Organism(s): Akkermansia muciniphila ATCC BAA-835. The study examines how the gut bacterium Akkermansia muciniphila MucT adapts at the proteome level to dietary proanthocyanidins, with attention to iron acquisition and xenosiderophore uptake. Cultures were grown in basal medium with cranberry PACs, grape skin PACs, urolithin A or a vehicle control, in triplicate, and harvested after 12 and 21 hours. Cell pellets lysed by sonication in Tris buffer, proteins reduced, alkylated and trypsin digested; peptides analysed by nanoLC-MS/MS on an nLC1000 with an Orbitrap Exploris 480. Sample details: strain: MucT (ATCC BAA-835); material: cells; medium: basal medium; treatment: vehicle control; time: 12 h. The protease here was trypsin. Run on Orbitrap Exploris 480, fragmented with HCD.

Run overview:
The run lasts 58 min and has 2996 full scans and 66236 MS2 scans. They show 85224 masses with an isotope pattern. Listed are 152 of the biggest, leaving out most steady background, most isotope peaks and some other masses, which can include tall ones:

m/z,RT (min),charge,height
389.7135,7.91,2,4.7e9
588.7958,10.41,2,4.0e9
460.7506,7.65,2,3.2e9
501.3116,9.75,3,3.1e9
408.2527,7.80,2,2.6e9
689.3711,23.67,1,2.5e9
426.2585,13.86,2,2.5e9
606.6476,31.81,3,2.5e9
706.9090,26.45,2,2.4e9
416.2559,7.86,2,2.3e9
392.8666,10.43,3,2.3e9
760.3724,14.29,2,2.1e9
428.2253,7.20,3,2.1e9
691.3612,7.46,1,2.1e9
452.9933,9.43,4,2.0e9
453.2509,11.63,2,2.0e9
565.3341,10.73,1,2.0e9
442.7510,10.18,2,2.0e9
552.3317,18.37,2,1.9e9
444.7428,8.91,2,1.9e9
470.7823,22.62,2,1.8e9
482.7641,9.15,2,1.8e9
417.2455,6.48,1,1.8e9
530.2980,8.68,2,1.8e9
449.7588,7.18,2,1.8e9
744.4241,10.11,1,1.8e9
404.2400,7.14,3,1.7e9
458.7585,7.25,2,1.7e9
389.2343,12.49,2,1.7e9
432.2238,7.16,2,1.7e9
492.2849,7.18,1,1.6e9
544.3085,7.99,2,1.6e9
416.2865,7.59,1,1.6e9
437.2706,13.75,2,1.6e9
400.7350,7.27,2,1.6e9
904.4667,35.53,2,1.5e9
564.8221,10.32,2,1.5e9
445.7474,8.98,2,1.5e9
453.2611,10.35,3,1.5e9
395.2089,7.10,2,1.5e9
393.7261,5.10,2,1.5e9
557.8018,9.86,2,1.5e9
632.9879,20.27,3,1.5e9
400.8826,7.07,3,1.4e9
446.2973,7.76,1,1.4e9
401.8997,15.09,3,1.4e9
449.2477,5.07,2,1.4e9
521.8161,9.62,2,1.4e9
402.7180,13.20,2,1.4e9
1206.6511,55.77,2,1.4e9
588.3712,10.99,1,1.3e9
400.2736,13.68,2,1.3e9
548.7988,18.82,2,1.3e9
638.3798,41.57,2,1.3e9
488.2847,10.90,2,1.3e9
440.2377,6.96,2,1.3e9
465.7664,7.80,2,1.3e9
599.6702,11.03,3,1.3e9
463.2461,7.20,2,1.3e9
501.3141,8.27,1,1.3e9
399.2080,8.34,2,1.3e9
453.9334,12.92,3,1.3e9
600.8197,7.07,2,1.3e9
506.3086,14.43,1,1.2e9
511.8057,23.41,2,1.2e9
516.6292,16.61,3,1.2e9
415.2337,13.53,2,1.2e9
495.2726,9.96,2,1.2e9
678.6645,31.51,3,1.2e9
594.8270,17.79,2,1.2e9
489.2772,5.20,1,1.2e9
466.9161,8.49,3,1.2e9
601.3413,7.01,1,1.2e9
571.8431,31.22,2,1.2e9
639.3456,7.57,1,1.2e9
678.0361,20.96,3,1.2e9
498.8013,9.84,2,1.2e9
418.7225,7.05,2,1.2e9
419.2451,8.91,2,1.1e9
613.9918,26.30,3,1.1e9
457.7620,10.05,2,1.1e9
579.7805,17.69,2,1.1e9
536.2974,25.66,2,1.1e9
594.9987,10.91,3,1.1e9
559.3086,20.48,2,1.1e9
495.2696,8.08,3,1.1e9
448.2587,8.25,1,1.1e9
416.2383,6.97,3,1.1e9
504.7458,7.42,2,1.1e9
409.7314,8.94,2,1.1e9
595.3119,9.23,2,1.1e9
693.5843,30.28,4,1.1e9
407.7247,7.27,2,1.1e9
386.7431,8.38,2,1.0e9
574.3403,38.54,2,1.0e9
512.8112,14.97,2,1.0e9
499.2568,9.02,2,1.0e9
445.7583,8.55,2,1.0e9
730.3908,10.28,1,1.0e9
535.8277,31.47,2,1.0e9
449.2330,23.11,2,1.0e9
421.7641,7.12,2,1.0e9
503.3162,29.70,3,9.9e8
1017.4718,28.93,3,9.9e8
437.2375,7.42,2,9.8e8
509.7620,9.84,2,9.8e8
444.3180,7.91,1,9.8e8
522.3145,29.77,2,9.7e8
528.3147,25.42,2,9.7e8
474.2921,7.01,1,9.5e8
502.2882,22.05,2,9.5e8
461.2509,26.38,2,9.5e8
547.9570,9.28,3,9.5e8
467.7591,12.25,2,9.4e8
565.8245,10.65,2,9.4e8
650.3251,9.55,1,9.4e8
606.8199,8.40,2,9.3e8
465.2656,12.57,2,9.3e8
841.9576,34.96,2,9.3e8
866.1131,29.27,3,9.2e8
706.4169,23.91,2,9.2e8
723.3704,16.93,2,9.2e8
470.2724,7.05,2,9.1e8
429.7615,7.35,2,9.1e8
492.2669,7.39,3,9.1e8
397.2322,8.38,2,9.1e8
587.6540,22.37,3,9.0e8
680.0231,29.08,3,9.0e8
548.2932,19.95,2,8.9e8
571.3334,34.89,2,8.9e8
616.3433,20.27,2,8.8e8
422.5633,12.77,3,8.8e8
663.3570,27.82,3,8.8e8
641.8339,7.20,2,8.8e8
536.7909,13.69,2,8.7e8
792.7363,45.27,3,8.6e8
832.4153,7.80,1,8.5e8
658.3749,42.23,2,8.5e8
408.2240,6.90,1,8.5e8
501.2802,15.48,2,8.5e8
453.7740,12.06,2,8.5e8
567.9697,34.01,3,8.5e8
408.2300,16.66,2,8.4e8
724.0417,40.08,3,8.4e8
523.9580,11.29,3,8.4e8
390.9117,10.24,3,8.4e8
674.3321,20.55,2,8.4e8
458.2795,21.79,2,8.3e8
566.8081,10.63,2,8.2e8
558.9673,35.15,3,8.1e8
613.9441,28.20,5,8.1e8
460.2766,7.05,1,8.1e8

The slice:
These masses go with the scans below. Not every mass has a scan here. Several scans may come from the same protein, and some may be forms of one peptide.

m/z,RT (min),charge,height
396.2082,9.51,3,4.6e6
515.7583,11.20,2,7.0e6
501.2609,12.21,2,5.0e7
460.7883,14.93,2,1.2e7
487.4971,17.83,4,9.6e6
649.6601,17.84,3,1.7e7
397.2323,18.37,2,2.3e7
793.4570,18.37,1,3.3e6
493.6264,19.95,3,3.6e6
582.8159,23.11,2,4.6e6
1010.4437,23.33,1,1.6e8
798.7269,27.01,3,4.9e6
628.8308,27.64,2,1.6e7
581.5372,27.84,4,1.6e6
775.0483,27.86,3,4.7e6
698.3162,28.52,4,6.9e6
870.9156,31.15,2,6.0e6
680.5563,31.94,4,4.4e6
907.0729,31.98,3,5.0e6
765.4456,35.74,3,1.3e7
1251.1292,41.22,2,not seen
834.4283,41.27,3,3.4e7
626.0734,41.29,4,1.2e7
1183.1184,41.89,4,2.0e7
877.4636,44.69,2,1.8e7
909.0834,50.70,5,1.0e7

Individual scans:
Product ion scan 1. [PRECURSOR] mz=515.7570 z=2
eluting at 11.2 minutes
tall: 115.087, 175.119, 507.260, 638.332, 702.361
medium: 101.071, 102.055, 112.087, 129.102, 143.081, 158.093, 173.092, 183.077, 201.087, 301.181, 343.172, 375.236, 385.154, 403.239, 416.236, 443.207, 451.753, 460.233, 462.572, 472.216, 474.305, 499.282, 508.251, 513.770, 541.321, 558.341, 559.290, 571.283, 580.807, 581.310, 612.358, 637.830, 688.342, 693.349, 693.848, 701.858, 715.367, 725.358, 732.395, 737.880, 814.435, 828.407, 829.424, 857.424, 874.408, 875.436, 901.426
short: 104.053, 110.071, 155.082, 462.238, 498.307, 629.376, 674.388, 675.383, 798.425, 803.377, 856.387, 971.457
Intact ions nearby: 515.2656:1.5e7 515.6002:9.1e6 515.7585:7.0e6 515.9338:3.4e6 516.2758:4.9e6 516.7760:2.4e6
Best hit: RADEVPGMR, 99%
Protein: Probable DNA 3'-5' helicase RecG (Amuc_1212, B2URF2)
Peaks accounted for: 175.119 -> y1 | 571.283 -> b5 | 343.172 -> b3 | 688.342 -> y6 | 443.207 -> y4-NH3 | 874.408 -> y8 | 112.087 -> R-NH3 immonium | 472.216 -> b4 | 725.358 -> b7 | 460.233 -> y4 | 102.055 -> E immonium | 158.093 -> y1-NH3 | 104.053 -> M immonium | 803.377 -> y7

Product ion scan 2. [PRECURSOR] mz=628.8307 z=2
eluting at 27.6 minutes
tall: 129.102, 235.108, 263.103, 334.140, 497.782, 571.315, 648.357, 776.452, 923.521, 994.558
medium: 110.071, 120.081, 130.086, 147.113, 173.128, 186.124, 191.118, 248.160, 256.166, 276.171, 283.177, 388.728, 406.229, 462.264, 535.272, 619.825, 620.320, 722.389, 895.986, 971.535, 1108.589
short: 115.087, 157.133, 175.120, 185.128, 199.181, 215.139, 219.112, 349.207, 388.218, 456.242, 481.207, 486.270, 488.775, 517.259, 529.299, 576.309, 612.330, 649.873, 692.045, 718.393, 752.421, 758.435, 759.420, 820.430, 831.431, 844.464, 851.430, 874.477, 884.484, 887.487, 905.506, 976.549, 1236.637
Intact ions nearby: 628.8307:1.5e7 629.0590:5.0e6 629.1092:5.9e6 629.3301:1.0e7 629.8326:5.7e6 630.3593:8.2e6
Best hit: DFAFKLEGTTK, 99%
Protein: 1-deoxy-D-xylulose-5-phosphate synthase (dxs, B2UMV1)
Peaks accounted for: 235.108 -> a2 | 263.103 -> b2 | 129.102 -> y1-H2O | 648.357 -> y6 | 776.452 -> y7 | 923.521 -> y8 | 334.140 -> b3 | 994.558 -> y9 | 497.782 -> y9²⁺ | 571.315 -> y10²⁺ | 120.081 -> F immonium | 535.272 -> y5 | 406.229 -> y4 | 147.113 -> y1 | 462.264 -> y8²⁺ | 620.320 -> parent-NH3²⁺ | 248.160 -> y2 | 619.825 -> parent-H2O²⁺ | 130.086 -> y1-NH3 | 276.171 -> int FK | 388.728 -> y7²⁺ | 191.118 -> int FA-CO | 722.389 -> b6 | 851.430 -> b7 | 905.506 -> y8-H2O | 481.207 -> b4 | 976.549 -> y9-H2O | 758.435 -> y7-H2O | 517.259 -> y5-H2O | 759.420 -> y7-NH3 | 488.775 -> y9-H2O²⁺ | 219.112 -> int FA | 349.207 -> y3 | 388.218 -> y4-H2O
Apparently also in the isolation window: AAIIAPGKPSVTAVQHPGVMAVIER (4+, m/z 628.86): 175.120 -> y1 | 256.166 -> b3 | 718.393 -> y6 | 874.477 -> y8 | 971.535 -> y9 | 1108.589 -> y10

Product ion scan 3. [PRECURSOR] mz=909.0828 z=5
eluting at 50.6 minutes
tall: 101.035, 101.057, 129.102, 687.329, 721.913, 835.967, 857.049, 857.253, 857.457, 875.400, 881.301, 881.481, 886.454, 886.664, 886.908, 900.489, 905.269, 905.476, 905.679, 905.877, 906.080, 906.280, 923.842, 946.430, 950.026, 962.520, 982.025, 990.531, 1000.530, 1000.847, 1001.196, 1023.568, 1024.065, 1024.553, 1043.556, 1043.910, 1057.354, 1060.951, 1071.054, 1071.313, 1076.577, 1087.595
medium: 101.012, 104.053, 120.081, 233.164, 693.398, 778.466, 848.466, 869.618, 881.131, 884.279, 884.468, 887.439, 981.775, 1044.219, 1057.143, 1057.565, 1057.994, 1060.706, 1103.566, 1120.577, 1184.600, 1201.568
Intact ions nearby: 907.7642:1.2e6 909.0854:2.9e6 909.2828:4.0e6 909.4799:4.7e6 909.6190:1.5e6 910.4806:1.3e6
Best hit: unknown

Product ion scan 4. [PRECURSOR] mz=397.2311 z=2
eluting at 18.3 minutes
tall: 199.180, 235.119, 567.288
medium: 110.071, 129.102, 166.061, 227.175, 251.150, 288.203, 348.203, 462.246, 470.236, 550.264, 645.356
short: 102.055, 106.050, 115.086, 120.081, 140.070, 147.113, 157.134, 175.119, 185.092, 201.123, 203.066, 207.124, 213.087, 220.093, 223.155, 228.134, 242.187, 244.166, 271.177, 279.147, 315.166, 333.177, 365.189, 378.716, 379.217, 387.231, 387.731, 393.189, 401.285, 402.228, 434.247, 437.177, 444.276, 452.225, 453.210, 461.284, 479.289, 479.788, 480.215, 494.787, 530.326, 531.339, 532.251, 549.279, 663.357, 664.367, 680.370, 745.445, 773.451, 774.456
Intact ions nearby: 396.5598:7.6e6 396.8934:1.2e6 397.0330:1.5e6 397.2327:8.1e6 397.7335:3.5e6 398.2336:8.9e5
Best hit: IIPHLNS, 95%; else ILPHINS, 5%
The sequence fits with Ile and with Leu.
Protein: 1-deoxy-D-xylulose-5-phosphate synthase (dxs, B2UMV1)
Peaks accounted for under the best match: 199.180 -> a2 | 567.288 -> y5 | 235.119 -> int PH | 470.236 -> y4 | 348.203 -> int IPH | 227.175 -> b2 | 462.246 -> int PHLN | 550.264 -> y5-NH3 | 251.150 -> int HL | 110.071 -> H immonium | 549.279 -> y5-H2O | 680.370 -> y6 | 207.124 -> int PH-CO | 333.177 -> y3 | 228.134 -> int LN | 106.050 -> y1 | 453.210 -> y4-NH3 | 223.155 -> int HL-CO | 461.284 -> b4 | 315.166 -> y3-H2O | 203.066 -> y2-NH3 | 452.225 -> y4-H2O | 220.093 -> y2
Apparently also in the isolation window: ETALKDEIIR (3+, m/z 396.56): 175.119 -> y1 | 288.203 -> y2 | 401.285 -> y3 | 530.326 -> y4 | 645.356 -> y5 | 773.451 -> y6

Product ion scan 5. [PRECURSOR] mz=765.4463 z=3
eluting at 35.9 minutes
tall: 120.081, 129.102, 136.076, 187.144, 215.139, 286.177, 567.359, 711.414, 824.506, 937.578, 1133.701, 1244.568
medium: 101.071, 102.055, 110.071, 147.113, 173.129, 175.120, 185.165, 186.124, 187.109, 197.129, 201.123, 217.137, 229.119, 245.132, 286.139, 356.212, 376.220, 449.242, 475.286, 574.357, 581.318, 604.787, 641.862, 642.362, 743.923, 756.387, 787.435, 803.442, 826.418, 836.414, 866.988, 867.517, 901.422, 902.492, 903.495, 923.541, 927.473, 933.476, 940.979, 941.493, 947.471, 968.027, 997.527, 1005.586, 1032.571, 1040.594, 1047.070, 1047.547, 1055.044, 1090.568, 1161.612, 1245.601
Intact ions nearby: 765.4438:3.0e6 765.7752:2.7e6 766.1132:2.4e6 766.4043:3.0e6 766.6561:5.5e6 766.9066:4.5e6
Best hit: TLAYIKDLNEPVILHVVTQK, 99%
Protein: 1-deoxy-D-xylulose-5-phosphate synthase (dxs, B2UMV1)
Peaks accounted for: 129.102 -> y1-H2O | 187.144 -> a2 | 215.139 -> b2 | 136.076 -> Y immonium | 711.414 -> y6 | 1133.701 -> y10 | 567.359 -> y10²⁺ | 824.506 -> y7 | 286.177 -> b3 | 937.578 -> y8 | 1040.594 -> y18²⁺ | 1161.612 -> b10 | 201.123 -> int VT | 866.988 -> y15²⁺ | 110.071 -> H immonium | 173.129 -> int VT-CO | 102.055 -> E immonium | 147.113 -> y1 | 574.357 -> y5 | 923.541 -> y16²⁺ | 449.242 -> b4 | 356.212 -> y6²⁺ | 376.220 -> y3 | 1032.571 -> b9 | 787.435 -> b7-H2O | 475.286 -> y4 | 197.129 -> b2-H2O | 229.119 -> int DL | 581.318 -> b10²⁺ | 101.071 -> Q immonium

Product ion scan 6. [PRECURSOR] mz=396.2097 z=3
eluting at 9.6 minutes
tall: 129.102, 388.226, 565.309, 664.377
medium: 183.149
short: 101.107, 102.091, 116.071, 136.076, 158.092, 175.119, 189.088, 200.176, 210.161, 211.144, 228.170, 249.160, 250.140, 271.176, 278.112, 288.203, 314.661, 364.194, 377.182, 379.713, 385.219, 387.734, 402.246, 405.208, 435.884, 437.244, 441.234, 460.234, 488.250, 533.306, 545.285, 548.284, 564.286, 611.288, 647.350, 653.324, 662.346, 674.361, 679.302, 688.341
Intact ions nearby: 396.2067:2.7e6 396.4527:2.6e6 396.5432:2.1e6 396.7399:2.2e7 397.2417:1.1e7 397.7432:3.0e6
Compared with scan 1, this peptide measures about 156.11 Da heavier. Shared peaks include scan 1's y1, y4 and y6.
Best hit: RRADEVPGMR, 90%
Protein: Probable DNA 3'-5' helicase RecG (Amuc_1212, B2URF2)
Peaks accounted for: 175.119 -> y1 | 250.140 -> b4²⁺ | 460.234 -> y4 | 314.661 -> b5²⁺ | 688.341 -> y6 | 441.234 -> b8²⁺ | 611.288 -> b5-NH3 | 158.092 -> y1-NH3 | 364.194 -> b6²⁺

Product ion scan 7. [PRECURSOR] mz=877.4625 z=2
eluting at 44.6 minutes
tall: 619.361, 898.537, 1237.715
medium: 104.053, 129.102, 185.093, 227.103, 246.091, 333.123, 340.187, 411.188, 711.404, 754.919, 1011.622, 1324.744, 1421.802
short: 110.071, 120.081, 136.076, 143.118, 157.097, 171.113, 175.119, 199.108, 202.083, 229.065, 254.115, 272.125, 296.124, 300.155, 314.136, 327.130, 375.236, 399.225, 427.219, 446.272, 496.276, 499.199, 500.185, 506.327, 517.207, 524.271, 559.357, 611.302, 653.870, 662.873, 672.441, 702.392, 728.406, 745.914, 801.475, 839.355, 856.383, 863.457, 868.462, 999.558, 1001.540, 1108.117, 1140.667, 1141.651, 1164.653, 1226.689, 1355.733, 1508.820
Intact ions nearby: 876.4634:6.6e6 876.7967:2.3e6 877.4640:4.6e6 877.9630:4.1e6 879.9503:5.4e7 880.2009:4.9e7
Best hit: MNSPSPELPELLASIR, 99%
Protein: 1-deoxy-D-xylulose-5-phosphate synthase (dxs, B2UMV1)
Peaks accounted for: 898.537 -> y8 | 1237.715 -> y11 | 619.361 -> y11²⁺ | 1421.802 -> y13 | 1011.622 -> y9 | 1324.744 -> y12 | 246.091 -> b2 | 711.404 -> y13²⁺ | 333.123 -> b3 | 340.187 -> int PEL | 227.103 -> int PE | 754.919 -> y14²⁺ | 185.093 -> int SP | 104.053 -> M immonium | 411.188 -> int PSPE | 745.914 -> y14-H2O²⁺ | 446.272 -> y4 | 1140.667 -> y10 | 524.271 -> int PSPEL | 559.357 -> y5 | 375.236 -> y3 | 175.119 -> y1 | 1508.820 -> y14 | 157.097 -> int SP-CO | 272.125 -> int SPS | 662.873 -> y12²⁺ | 254.115 -> int SPS-H2O | 672.441 -> y6 | 839.355 -> b8-NH3 | 517.207 -> b5 | 856.383 -> b8 | 868.462 -> parent-H2O²⁺ | 499.199 -> b5-H2O | 202.083 -> int NS | 801.475 -> y7 | 427.219 -> int SPEL | 653.870 -> y12-H2O²⁺ | 500.185 -> b5-NH3 | 229.065 -> b2-NH3 | 314.136 -> int SPE | 199.108 -> int PE-CO | 702.392 -> y13-H2O²⁺ | 296.124 -> int SPE-H2O

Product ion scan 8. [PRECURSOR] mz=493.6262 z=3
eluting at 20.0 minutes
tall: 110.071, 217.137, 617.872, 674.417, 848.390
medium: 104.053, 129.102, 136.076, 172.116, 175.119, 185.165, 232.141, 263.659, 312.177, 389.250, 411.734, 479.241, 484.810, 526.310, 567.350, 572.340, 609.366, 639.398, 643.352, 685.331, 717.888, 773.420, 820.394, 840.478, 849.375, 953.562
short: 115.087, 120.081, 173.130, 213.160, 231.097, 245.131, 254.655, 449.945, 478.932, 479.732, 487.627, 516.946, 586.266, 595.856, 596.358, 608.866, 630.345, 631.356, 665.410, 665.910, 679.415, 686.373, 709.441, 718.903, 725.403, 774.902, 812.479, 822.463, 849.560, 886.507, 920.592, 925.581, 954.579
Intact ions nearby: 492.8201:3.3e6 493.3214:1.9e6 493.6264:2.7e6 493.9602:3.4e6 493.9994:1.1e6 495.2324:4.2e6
Best hit: MLTGRAPLIHTIR, 99%
Protein: 1-deoxy-D-xylulose-5-phosphate synthase (dxs, B2UMV1)
Peaks accounted for: 617.872 -> y11²⁺ | 110.071 -> H immonium | 674.417 -> y12²⁺ | 217.137 -> a2 | 526.310 -> y4 | 104.053 -> M immonium | 840.478 -> b8 | 389.250 -> y3 | 175.119 -> y1 | 263.659 -> y4²⁺ | 411.734 -> b8-H2O²⁺ | 567.350 -> y10²⁺ | 639.398 -> y5 | 953.562 -> b9 | 609.366 -> y11-NH3²⁺ | 665.910 -> y12-NH3²⁺ | 245.131 -> b2 | 812.479 -> a8 | 665.410 -> y12-H2O²⁺ | 449.945 -> y12³⁺ | 608.866 -> y11-H2O²⁺ | 630.345 -> b6 | 487.627 -> parent-H2O³⁺ | 822.463 -> b8-H2O | 254.655 -> y4-H2O²⁺

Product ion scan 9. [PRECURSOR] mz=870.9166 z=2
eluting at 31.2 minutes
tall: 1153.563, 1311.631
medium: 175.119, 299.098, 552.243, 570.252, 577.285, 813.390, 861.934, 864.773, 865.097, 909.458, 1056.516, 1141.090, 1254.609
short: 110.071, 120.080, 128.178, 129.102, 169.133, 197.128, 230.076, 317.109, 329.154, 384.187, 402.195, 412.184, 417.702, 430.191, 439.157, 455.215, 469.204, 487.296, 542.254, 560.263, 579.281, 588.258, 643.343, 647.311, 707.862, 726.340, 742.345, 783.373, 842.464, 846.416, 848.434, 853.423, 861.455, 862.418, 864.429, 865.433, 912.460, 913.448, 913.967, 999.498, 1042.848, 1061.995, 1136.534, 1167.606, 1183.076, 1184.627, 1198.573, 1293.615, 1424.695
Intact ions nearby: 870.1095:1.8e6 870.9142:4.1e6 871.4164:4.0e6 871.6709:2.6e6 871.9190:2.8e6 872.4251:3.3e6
Best hit: not identified

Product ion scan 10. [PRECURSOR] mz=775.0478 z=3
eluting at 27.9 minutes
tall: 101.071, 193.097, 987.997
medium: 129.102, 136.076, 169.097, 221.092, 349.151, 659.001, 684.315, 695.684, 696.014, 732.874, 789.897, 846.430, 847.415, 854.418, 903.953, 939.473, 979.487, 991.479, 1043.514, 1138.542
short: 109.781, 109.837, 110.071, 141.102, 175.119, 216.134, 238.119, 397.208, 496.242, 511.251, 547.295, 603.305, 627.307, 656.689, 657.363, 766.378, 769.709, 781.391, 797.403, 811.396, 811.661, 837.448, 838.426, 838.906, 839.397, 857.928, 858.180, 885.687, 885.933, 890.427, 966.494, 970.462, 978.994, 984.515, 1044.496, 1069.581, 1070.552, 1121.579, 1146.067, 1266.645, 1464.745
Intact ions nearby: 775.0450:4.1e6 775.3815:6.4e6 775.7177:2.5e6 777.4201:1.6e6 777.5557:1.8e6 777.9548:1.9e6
Best hit: GYQPALDNPTKFHGLGSYCVR, 99%
Protein: 1-deoxy-D-xylulose-5-phosphate synthase (dxs, B2UMV1)
Peaks accounted for: 987.997 -> y18²⁺ | 101.071 -> Q immonium | 193.097 -> a2 | 659.001 -> y18³⁺ | 854.418 -> y8 | 221.092 -> b2 | 789.897 -> y14²⁺ | 847.415 -> y15²⁺ | 991.479 -> y9 | 732.874 -> y13²⁺ | 903.953 -> y16²⁺ | 1138.542 -> y10 | 939.473 -> y17²⁺ | 979.487 -> y18-NH3²⁺ | 349.151 -> b3 | 136.076 -> Y immonium | 684.315 -> y6 | 169.097 -> int PA | 1043.514 -> y19-NH3²⁺ | 397.208 -> int PALD | 1464.745 -> y13 | 175.119 -> y1 | 496.242 -> y9²⁺ | 797.403 -> y7 | 978.994 -> y18-H2O²⁺ | 110.071 -> H immonium | 511.251 -> int PALDN | 141.102 -> int PA-CO | 781.391 -> y14-NH3²⁺ | 1266.645 -> y11 | 838.906 -> y15-NH3²⁺

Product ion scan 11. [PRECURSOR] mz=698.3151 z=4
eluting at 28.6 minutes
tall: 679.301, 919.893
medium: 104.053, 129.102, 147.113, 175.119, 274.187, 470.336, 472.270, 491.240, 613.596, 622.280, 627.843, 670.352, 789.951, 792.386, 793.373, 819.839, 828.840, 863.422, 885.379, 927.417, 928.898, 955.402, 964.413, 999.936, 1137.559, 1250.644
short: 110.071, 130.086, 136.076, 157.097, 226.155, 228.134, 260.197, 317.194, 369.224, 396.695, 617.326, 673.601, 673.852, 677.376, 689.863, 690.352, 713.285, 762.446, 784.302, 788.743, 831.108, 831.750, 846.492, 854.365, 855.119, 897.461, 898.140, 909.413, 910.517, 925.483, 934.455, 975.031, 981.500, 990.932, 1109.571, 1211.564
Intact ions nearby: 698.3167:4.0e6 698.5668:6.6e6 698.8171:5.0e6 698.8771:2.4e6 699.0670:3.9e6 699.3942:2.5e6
Best hit: MSESPHDSYGAGHAGTALSAALGMC[+71.0371]AAR, 40%
Protein: 1-deoxy-D-xylulose-5-phosphate synthase (dxs, B2UMV1), if the peptide is right
Peaks accounted for: 679.301 -> y6 | 919.893 -> b19-H2O²⁺ | 999.936 -> b21²⁺ | 792.386 -> y7 | 491.240 -> y4 | 828.840 -> b17²⁺ | 622.280 -> y5 | 885.379 -> b18²⁺ | 928.898 -> b19²⁺ | 964.413 -> b20²⁺ | 863.422 -> y8 | 819.839 -> b17-H2O²⁺ | 104.053 -> M immonium | 175.119 -> y1 | 317.194 -> y3 | 110.071 -> H immonium | 990.932 -> b21-H2O²⁺ | 934.455 -> y9 | 136.076 -> Y immonium | 396.695 -> y7²⁺

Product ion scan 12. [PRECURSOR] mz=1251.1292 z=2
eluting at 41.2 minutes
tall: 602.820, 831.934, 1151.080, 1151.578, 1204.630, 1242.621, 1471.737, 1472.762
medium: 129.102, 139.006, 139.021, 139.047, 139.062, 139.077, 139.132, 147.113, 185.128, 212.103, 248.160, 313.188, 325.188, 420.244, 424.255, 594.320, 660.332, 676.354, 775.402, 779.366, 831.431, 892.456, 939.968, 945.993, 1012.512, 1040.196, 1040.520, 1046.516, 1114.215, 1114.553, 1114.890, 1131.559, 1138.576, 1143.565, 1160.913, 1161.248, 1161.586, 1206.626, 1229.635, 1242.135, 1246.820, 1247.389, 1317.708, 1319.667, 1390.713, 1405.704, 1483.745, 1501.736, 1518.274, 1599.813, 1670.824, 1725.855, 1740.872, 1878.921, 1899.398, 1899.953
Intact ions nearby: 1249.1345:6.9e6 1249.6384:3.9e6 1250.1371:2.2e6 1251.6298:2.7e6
Best hit: SIPNIVFMQPKDEAEFVHMLR, 60%
Protein: 1-deoxy-D-xylulose-5-phosphate synthase (dxs, B2UMV1), if the peptide is right
Peaks accounted for: 1151.578 -> y19²⁺+i | 1242.621 -> parent-NH3²⁺ | 1151.080 -> y19²⁺ | 1471.737 -> y12 | 1114.553 -> y9-NH3 | 1242.135 -> parent-H2O²⁺ | 1012.512 -> b9-H2O | 1599.813 -> y13 | 1131.559 -> y9

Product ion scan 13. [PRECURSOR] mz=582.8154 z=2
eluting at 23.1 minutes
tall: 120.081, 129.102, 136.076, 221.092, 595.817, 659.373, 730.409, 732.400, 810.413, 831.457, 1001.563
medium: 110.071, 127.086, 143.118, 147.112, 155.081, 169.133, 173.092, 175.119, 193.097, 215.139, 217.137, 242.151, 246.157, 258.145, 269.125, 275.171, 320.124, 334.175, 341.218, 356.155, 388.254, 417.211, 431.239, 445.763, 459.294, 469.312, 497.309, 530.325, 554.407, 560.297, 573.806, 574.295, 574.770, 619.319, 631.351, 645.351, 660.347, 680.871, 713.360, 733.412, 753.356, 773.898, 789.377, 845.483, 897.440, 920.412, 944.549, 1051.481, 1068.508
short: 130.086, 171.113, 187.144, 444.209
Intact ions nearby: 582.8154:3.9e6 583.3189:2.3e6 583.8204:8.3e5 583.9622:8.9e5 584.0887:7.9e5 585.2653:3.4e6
Best hit: YGLTAEAALQK, 99%
Protein: 1-deoxy-D-xylulose-5-phosphate synthase (dxs, B2UMV1)
Peaks accounted for: 831.457 -> y8 | 136.076 -> Y immonium | 730.409 -> y7 | 221.092 -> b2 | 659.373 -> y6 | 1001.563 -> y10 | 129.102 -> y1-H2O | 530.325 -> y5 | 388.254 -> y3 | 147.112 -> y1 | 944.549 -> y9 | 459.294 -> y4 | 574.295 -> parent-NH3²⁺ | 275.171 -> y2 | 258.145 -> y2-NH3 | 334.175 -> b3 | 193.097 -> a2 | 573.806 -> parent-H2O²⁺ | 417.211 -> b4-H2O | 130.086 -> y1-NH3

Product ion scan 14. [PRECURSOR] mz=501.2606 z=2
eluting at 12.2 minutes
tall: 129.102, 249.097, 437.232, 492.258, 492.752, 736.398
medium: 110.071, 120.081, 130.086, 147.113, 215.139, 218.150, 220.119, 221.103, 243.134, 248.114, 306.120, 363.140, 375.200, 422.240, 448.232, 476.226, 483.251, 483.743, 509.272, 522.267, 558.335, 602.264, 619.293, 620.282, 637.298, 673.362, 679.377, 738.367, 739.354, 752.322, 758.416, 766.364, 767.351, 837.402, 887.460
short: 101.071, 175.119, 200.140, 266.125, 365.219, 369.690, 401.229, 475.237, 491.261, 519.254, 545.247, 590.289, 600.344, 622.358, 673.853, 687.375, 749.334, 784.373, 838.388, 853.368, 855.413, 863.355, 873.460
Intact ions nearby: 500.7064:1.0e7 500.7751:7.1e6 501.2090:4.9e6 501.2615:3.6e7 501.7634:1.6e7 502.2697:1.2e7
Best hit: QHGGLSGFAK, 99%
Protein: 1-deoxy-D-xylulose-5-phosphate synthase (dxs, B2UMV1)
Peaks accounted for: 736.398 -> y8 | 492.258 -> parent-H2O²⁺ | 492.752 -> parent-NH3²⁺ | 249.097 -> b2-NH3 | 129.102 -> y1-H2O | 437.232 -> y9²⁺ | 147.113 -> y1 | 248.114 -> b2-H2O | 218.150 -> y2 | 120.081 -> F immonium | 509.272 -> y5 | 679.377 -> y7 | 130.086 -> y1-NH3 | 767.351 -> b8-NH3 | 766.364 -> b8-H2O | 363.140 -> b4-NH3 | 620.282 -> b7-NH3 | 110.071 -> H immonium | 619.293 -> b7-H2O | 476.226 -> b5-NH3 | 837.402 -> b9-H2O | 306.120 -> b3-NH3 | 422.240 -> y4 | 266.125 -> b2 | 365.219 -> y3 | 838.388 -> b9-NH3 | 475.237 -> b5-H2O | 491.261 -> y5-H2O | 622.358 -> y6 | 784.373 -> b8 | 200.140 -> y2-H2O | 855.413 -> b9 | 101.071 -> a1 | 873.460 -> y9
Apparently also in the isolation window: M[+15.9949]TDDFAER (2+, m/z 500.71): 175.119 -> y1 | 375.200 -> y3 | 522.267 -> y4 | 637.298 -> y5 | 752.322 -> y6 | 853.368 -> y7

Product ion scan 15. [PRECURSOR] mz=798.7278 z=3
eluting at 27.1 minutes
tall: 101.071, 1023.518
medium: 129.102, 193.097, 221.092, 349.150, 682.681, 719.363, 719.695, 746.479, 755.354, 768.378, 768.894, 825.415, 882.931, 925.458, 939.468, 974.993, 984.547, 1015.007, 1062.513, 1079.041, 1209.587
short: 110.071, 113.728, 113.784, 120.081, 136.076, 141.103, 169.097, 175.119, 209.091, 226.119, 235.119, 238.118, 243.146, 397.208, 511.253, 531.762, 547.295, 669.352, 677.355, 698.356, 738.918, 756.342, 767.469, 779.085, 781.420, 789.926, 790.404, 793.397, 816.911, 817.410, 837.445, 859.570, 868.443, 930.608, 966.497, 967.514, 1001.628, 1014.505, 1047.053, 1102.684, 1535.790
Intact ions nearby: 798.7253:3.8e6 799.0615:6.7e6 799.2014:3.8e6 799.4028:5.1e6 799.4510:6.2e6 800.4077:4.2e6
Against scan 10, the neutral mass is about 71.04 Da heavier. Shared peaks include scan 10's b2, b3 and y1. Moved by the same mass, divided by the ion's charge: that scan's y6 to 755.354, y7 to 868.443, y8 to 925.458, y9 to 1062.513, y9²⁺ to 531.762.
Best hit: GYQPALDNPTKFHGLGSYC[+71.0371]VR, 70%
Protein: 1-deoxy-D-xylulose-5-phosphate synthase (dxs, B2UMV1), if the peptide is right
Peaks accounted for: 1023.518 -> y18²⁺ | 101.071 -> Q immonium | 193.097 -> a2 | 682.681 -> y18³⁺ | 925.458 -> y8 | 825.415 -> y14²⁺ | 882.931 -> y15²⁺ | 221.092 -> b2 | 939.468 -> y16²⁺ | 1015.007 -> y18-NH3²⁺ | 1062.513 -> y9 | 755.354 -> y6 | 974.993 -> y17²⁺ | 349.150 -> b3 | 1209.587 -> y10 | 1079.041 -> y19-NH3²⁺ | 136.076 -> Y immonium | 226.119 -> int QP | 397.208 -> int PALD | 169.097 -> int PA | 1014.505 -> y18-H2O²⁺ | 868.443 -> y7 | 175.119 -> y1 | 531.762 -> y9²⁺ | 511.253 -> int PALDN | 120.081 -> F immonium | 110.071 -> H immonium | 817.410 -> y14-NH3²⁺+i | 1535.790 -> y13 | 141.103 -> int PA-CO | 669.352 -> y11²⁺ | 816.911 -> y14-NH3²⁺

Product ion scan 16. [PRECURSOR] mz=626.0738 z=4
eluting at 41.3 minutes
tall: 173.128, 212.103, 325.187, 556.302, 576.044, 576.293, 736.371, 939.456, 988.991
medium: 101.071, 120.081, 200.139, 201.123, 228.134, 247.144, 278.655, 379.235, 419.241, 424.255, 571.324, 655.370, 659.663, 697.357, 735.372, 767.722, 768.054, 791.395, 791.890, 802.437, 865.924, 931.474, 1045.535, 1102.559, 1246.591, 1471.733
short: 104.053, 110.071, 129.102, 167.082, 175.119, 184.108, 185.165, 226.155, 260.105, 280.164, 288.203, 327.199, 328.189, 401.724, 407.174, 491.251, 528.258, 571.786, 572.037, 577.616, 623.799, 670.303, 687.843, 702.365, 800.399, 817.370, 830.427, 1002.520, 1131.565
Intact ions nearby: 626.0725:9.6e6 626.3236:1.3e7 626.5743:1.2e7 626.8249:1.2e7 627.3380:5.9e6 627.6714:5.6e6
Best hit: SIPNIVFMQPKDEAEFVHMLR, 99%
Protein: 1-deoxy-D-xylulose-5-phosphate synthase (dxs, B2UMV1)
Peaks accounted for: 173.128 -> a2 | 212.103 -> int PN | 736.371 -> y12²⁺ | 576.293 -> y19⁴⁺+i | 939.456 -> y15²⁺ | 576.044 -> y19⁴⁺ | 556.302 -> y4 | 988.991 -> y16²⁺ | 325.187 -> int IPN | 659.663 -> y16³⁺ | 791.890 -> y13-NH3²⁺ | 120.081 -> F immonium | 278.655 -> y4²⁺ | 200.139 -> int NI-CO | 201.123 -> b2 | 1471.733 -> y12 | 768.054 -> y19³⁺+i | 865.924 -> y14²⁺ | 697.357 -> y17³⁺ | 802.437 -> y6 | 1045.535 -> y17²⁺ | 419.241 -> y3 | 424.255 -> int PNIV | 655.370 -> y5 | 1246.591 -> y10 | 791.395 -> y13-H2O²⁺ | 228.134 -> int NI | 931.474 -> y7 | 101.071 -> Q immonium | 571.324 -> int PNIVF | 1102.559 -> y18²⁺ | 767.722 -> y19³⁺ | 247.144 -> int VF | 735.372 -> y18³⁺ | 491.251 -> y12³⁺ | 184.108 -> int PN-CO | 226.155 -> int PK | 670.303 -> int PKDEAE | 110.071 -> H immonium | 401.724 -> y6²⁺ | 407.174 -> int FMQ | 577.616 -> y14³⁺ | 702.365 -> int PNIVFM | 687.843 -> y11²⁺ | 1002.520 -> y8 | 104.053 -> M immonium | 800.399 -> y13²⁺ | 280.164 -> b3-H2O | 260.105 -> int MQ | 1131.565 -> y9 | 175.119 -> y1 | 328.189 -> y5²⁺ | 623.799 -> y10²⁺ | 288.203 -> y2

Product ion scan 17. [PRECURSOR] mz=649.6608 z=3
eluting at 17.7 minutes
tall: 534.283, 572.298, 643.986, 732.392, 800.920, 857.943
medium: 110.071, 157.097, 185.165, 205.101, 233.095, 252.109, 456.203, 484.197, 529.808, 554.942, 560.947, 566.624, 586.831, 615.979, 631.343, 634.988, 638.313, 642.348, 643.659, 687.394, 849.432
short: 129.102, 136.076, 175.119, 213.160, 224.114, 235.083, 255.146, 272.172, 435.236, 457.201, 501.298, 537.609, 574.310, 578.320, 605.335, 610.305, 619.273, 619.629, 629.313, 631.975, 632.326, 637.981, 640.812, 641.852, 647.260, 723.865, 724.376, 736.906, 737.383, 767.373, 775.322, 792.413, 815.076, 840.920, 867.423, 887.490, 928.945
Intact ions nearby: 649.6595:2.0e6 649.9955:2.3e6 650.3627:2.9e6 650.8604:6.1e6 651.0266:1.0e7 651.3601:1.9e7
Best hit: TMNHYQNGPTVIRYPR, 99%
Protein: 1-deoxy-D-xylulose-5-phosphate synthase (dxs, B2UMV1)
Peaks accounted for: 732.392 -> y12²⁺ | 643.986 -> parent-NH3³⁺ | 857.943 -> y14²⁺ | 572.298 -> y14³⁺ | 800.920 -> y13²⁺ | 534.283 -> y13³⁺ | 205.101 -> a2 | 586.831 -> y10²⁺ | 110.071 -> H immonium | 643.659 -> parent-H2O³⁺ | 615.979 -> y15³⁺ | 642.348 -> y11-NH3²⁺ | 456.203 -> a4 | 233.095 -> b2 | 529.808 -> y9²⁺ | 484.197 -> b4 | 252.109 -> int NH | 687.394 -> y5-NH3 | 185.165 -> int VI-CO | 849.432 -> y14-NH3²⁺ | 175.119 -> y1 | 647.260 -> b5 | 213.160 -> int VI | 792.413 -> y13-NH3²⁺ | 641.852 -> y11-H2O²⁺ | 272.172 -> y2 | 435.236 -> y3 | 255.146 -> y2-NH3 | 224.114 -> int NH-CO | 136.076 -> Y immonium | 574.310 -> y4-NH3 | 578.320 -> y10-NH3²⁺ | 501.298 -> y8²⁺ | 775.322 -> b6

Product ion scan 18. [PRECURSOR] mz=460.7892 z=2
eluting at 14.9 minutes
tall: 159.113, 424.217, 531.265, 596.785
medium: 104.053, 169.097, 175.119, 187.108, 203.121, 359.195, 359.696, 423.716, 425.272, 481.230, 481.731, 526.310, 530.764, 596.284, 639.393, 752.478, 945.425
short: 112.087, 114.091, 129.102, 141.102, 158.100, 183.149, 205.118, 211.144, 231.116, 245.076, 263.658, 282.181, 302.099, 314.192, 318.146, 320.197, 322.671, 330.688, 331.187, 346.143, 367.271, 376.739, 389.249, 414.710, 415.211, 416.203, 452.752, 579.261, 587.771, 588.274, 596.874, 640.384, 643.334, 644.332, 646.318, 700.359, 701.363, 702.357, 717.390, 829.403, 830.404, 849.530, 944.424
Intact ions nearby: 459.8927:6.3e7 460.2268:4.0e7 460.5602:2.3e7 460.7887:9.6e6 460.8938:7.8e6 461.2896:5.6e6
Compared with scan 8, the neutral mass is about 558.29 Da lighter. Shared peaks include that scan's y1, y3, y4, y4²⁺ and y5. Shifted by that mass: scan 8's b8 to 282.181 (b3 here).
Best hit: APLIHTIR, 99%
Protein: 1-deoxy-D-xylulose-5-phosphate synthase (dxs, B2UMV1)
Peaks accounted for: 526.310 -> y4 | 425.272 -> y7²⁺ | 639.393 -> y5 | 175.119 -> y1 | 752.478 -> y6 | 169.097 -> b2 | 141.102 -> a2 | 282.181 -> b3 | 389.249 -> y3 | 112.087 -> R-NH3 immonium | 263.658 -> y4²⁺ | 849.530 -> y7 | 376.739 -> y6²⁺ | 320.197 -> y5²⁺

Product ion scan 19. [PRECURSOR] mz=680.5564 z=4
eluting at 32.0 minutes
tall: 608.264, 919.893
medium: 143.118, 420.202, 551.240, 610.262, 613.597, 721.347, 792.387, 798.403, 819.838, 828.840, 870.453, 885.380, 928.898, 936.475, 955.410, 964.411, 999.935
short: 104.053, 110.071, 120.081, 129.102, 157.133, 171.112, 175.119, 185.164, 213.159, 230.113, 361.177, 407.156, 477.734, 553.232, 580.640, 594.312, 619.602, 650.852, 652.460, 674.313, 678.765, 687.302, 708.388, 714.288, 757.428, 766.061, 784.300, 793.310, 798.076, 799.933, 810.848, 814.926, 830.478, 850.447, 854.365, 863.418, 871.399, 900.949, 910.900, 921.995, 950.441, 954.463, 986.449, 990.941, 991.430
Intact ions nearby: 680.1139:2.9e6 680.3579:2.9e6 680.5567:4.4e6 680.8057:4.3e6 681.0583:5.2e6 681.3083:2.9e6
Best hit: MSESPHDSYGAGHAGTALSAALGMCAAR, 90%
Protein: 1-deoxy-D-xylulose-5-phosphate synthase (dxs, B2UMV1)
Peaks accounted for: 608.264 -> y6 | 919.893 -> b19-H2O²⁺ | 721.347 -> y7 | 999.935 -> b21²⁺ | 828.840 -> b17²⁺ | 885.380 -> b18²⁺ | 551.240 -> y5 | 955.410 -> b20-H2O²⁺ | 420.202 -> y4 | 964.411 -> b20²⁺ | 928.898 -> b19²⁺ | 819.838 -> b17-H2O²⁺ | 792.387 -> y8 | 143.118 -> int LG-CO | 793.310 -> b16²⁺ | 175.119 -> y1 | 784.300 -> b7 | 104.053 -> M immonium | 110.071 -> H immonium | 950.441 -> y10 | 990.941 -> b21-H2O²⁺ | 619.602 -> b19³⁺ | 361.177 -> y7²⁺ | 230.113 -> int AGT | 678.765 -> b13²⁺ | 863.418 -> y9 | 714.288 -> b14²⁺ | 171.112 -> int LG

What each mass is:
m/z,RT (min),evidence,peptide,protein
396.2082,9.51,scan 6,RRADEVPGMR,Probable DNA 3'-5' helicase RecG (B2URF2)
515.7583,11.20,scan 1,RADEVPGMR,Probable DNA 3'-5' helicase RecG (B2URF2)
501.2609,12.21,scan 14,QHGGLSGFAK,dxs
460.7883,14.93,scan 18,APLIHTIR,dxs
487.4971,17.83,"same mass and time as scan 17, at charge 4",TMNHYQNGPTVIRYPR,dxs
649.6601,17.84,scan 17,TMNHYQNGPTVIRYPR,dxs
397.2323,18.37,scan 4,IIPHLNS,dxs
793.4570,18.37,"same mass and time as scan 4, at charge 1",IIPHLNS,dxs
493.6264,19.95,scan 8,MLTGRAPLIHTIR,dxs
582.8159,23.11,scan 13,YGLTAEAALQK,dxs
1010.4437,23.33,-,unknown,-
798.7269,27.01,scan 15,GYQPALDNPTKFHGLGSYC[+71.0371]VR (uncertain),"dxs, if the peptide is right"
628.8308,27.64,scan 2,DFAFKLEGTTK,dxs
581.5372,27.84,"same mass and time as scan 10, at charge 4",GYQPALDNPTKFHGLGSYCVR,dxs
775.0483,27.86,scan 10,GYQPALDNPTKFHGLGSYCVR,dxs
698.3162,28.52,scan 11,MSESPHDSYGAGHAGTALSAALGMC[+71.0371]AAR (only a guess),"dxs, if the peptide is right"
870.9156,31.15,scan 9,unknown,-
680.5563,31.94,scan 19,MSESPHDSYGAGHAGTALSAALGMCAAR,dxs
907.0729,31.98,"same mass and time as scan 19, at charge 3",MSESPHDSYGAGHAGTALSAALGMCAAR,dxs
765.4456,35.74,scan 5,TLAYIKDLNEPVILHVVTQK,dxs
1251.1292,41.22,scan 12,SIPNIVFMQPKDEAEFVHMLR (uncertain),"dxs, if the peptide is right"
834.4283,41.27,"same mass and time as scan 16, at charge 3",SIPNIVFMQPKDEAEFVHMLR,dxs
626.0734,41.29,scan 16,SIPNIVFMQPKDEAEFVHMLR,dxs
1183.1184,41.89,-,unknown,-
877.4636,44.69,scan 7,MNSPSPELPELLASIR,dxs
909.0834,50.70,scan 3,unknown,-

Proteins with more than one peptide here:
- Scans 1 and 6: 2 peptides of Probable DNA 3'-5' helicase RecG (Amuc_1212, B2URF2). These scans cover residues 253-262 of its 699 residues.
- Scans 2, 4, 5, 7, 8, 10, 13, 14, 16, 17, 18 and 19: 12 peptides of 1-deoxy-D-xylulose-5-phosphate synthase (dxs, B2UMV1). These scans cover residues 1-16, 88-138, 227-237, 268-287, 290-310, 443-479 and 611-628 of its 628 residues. Scans 11, 12 and 15 may belong here too.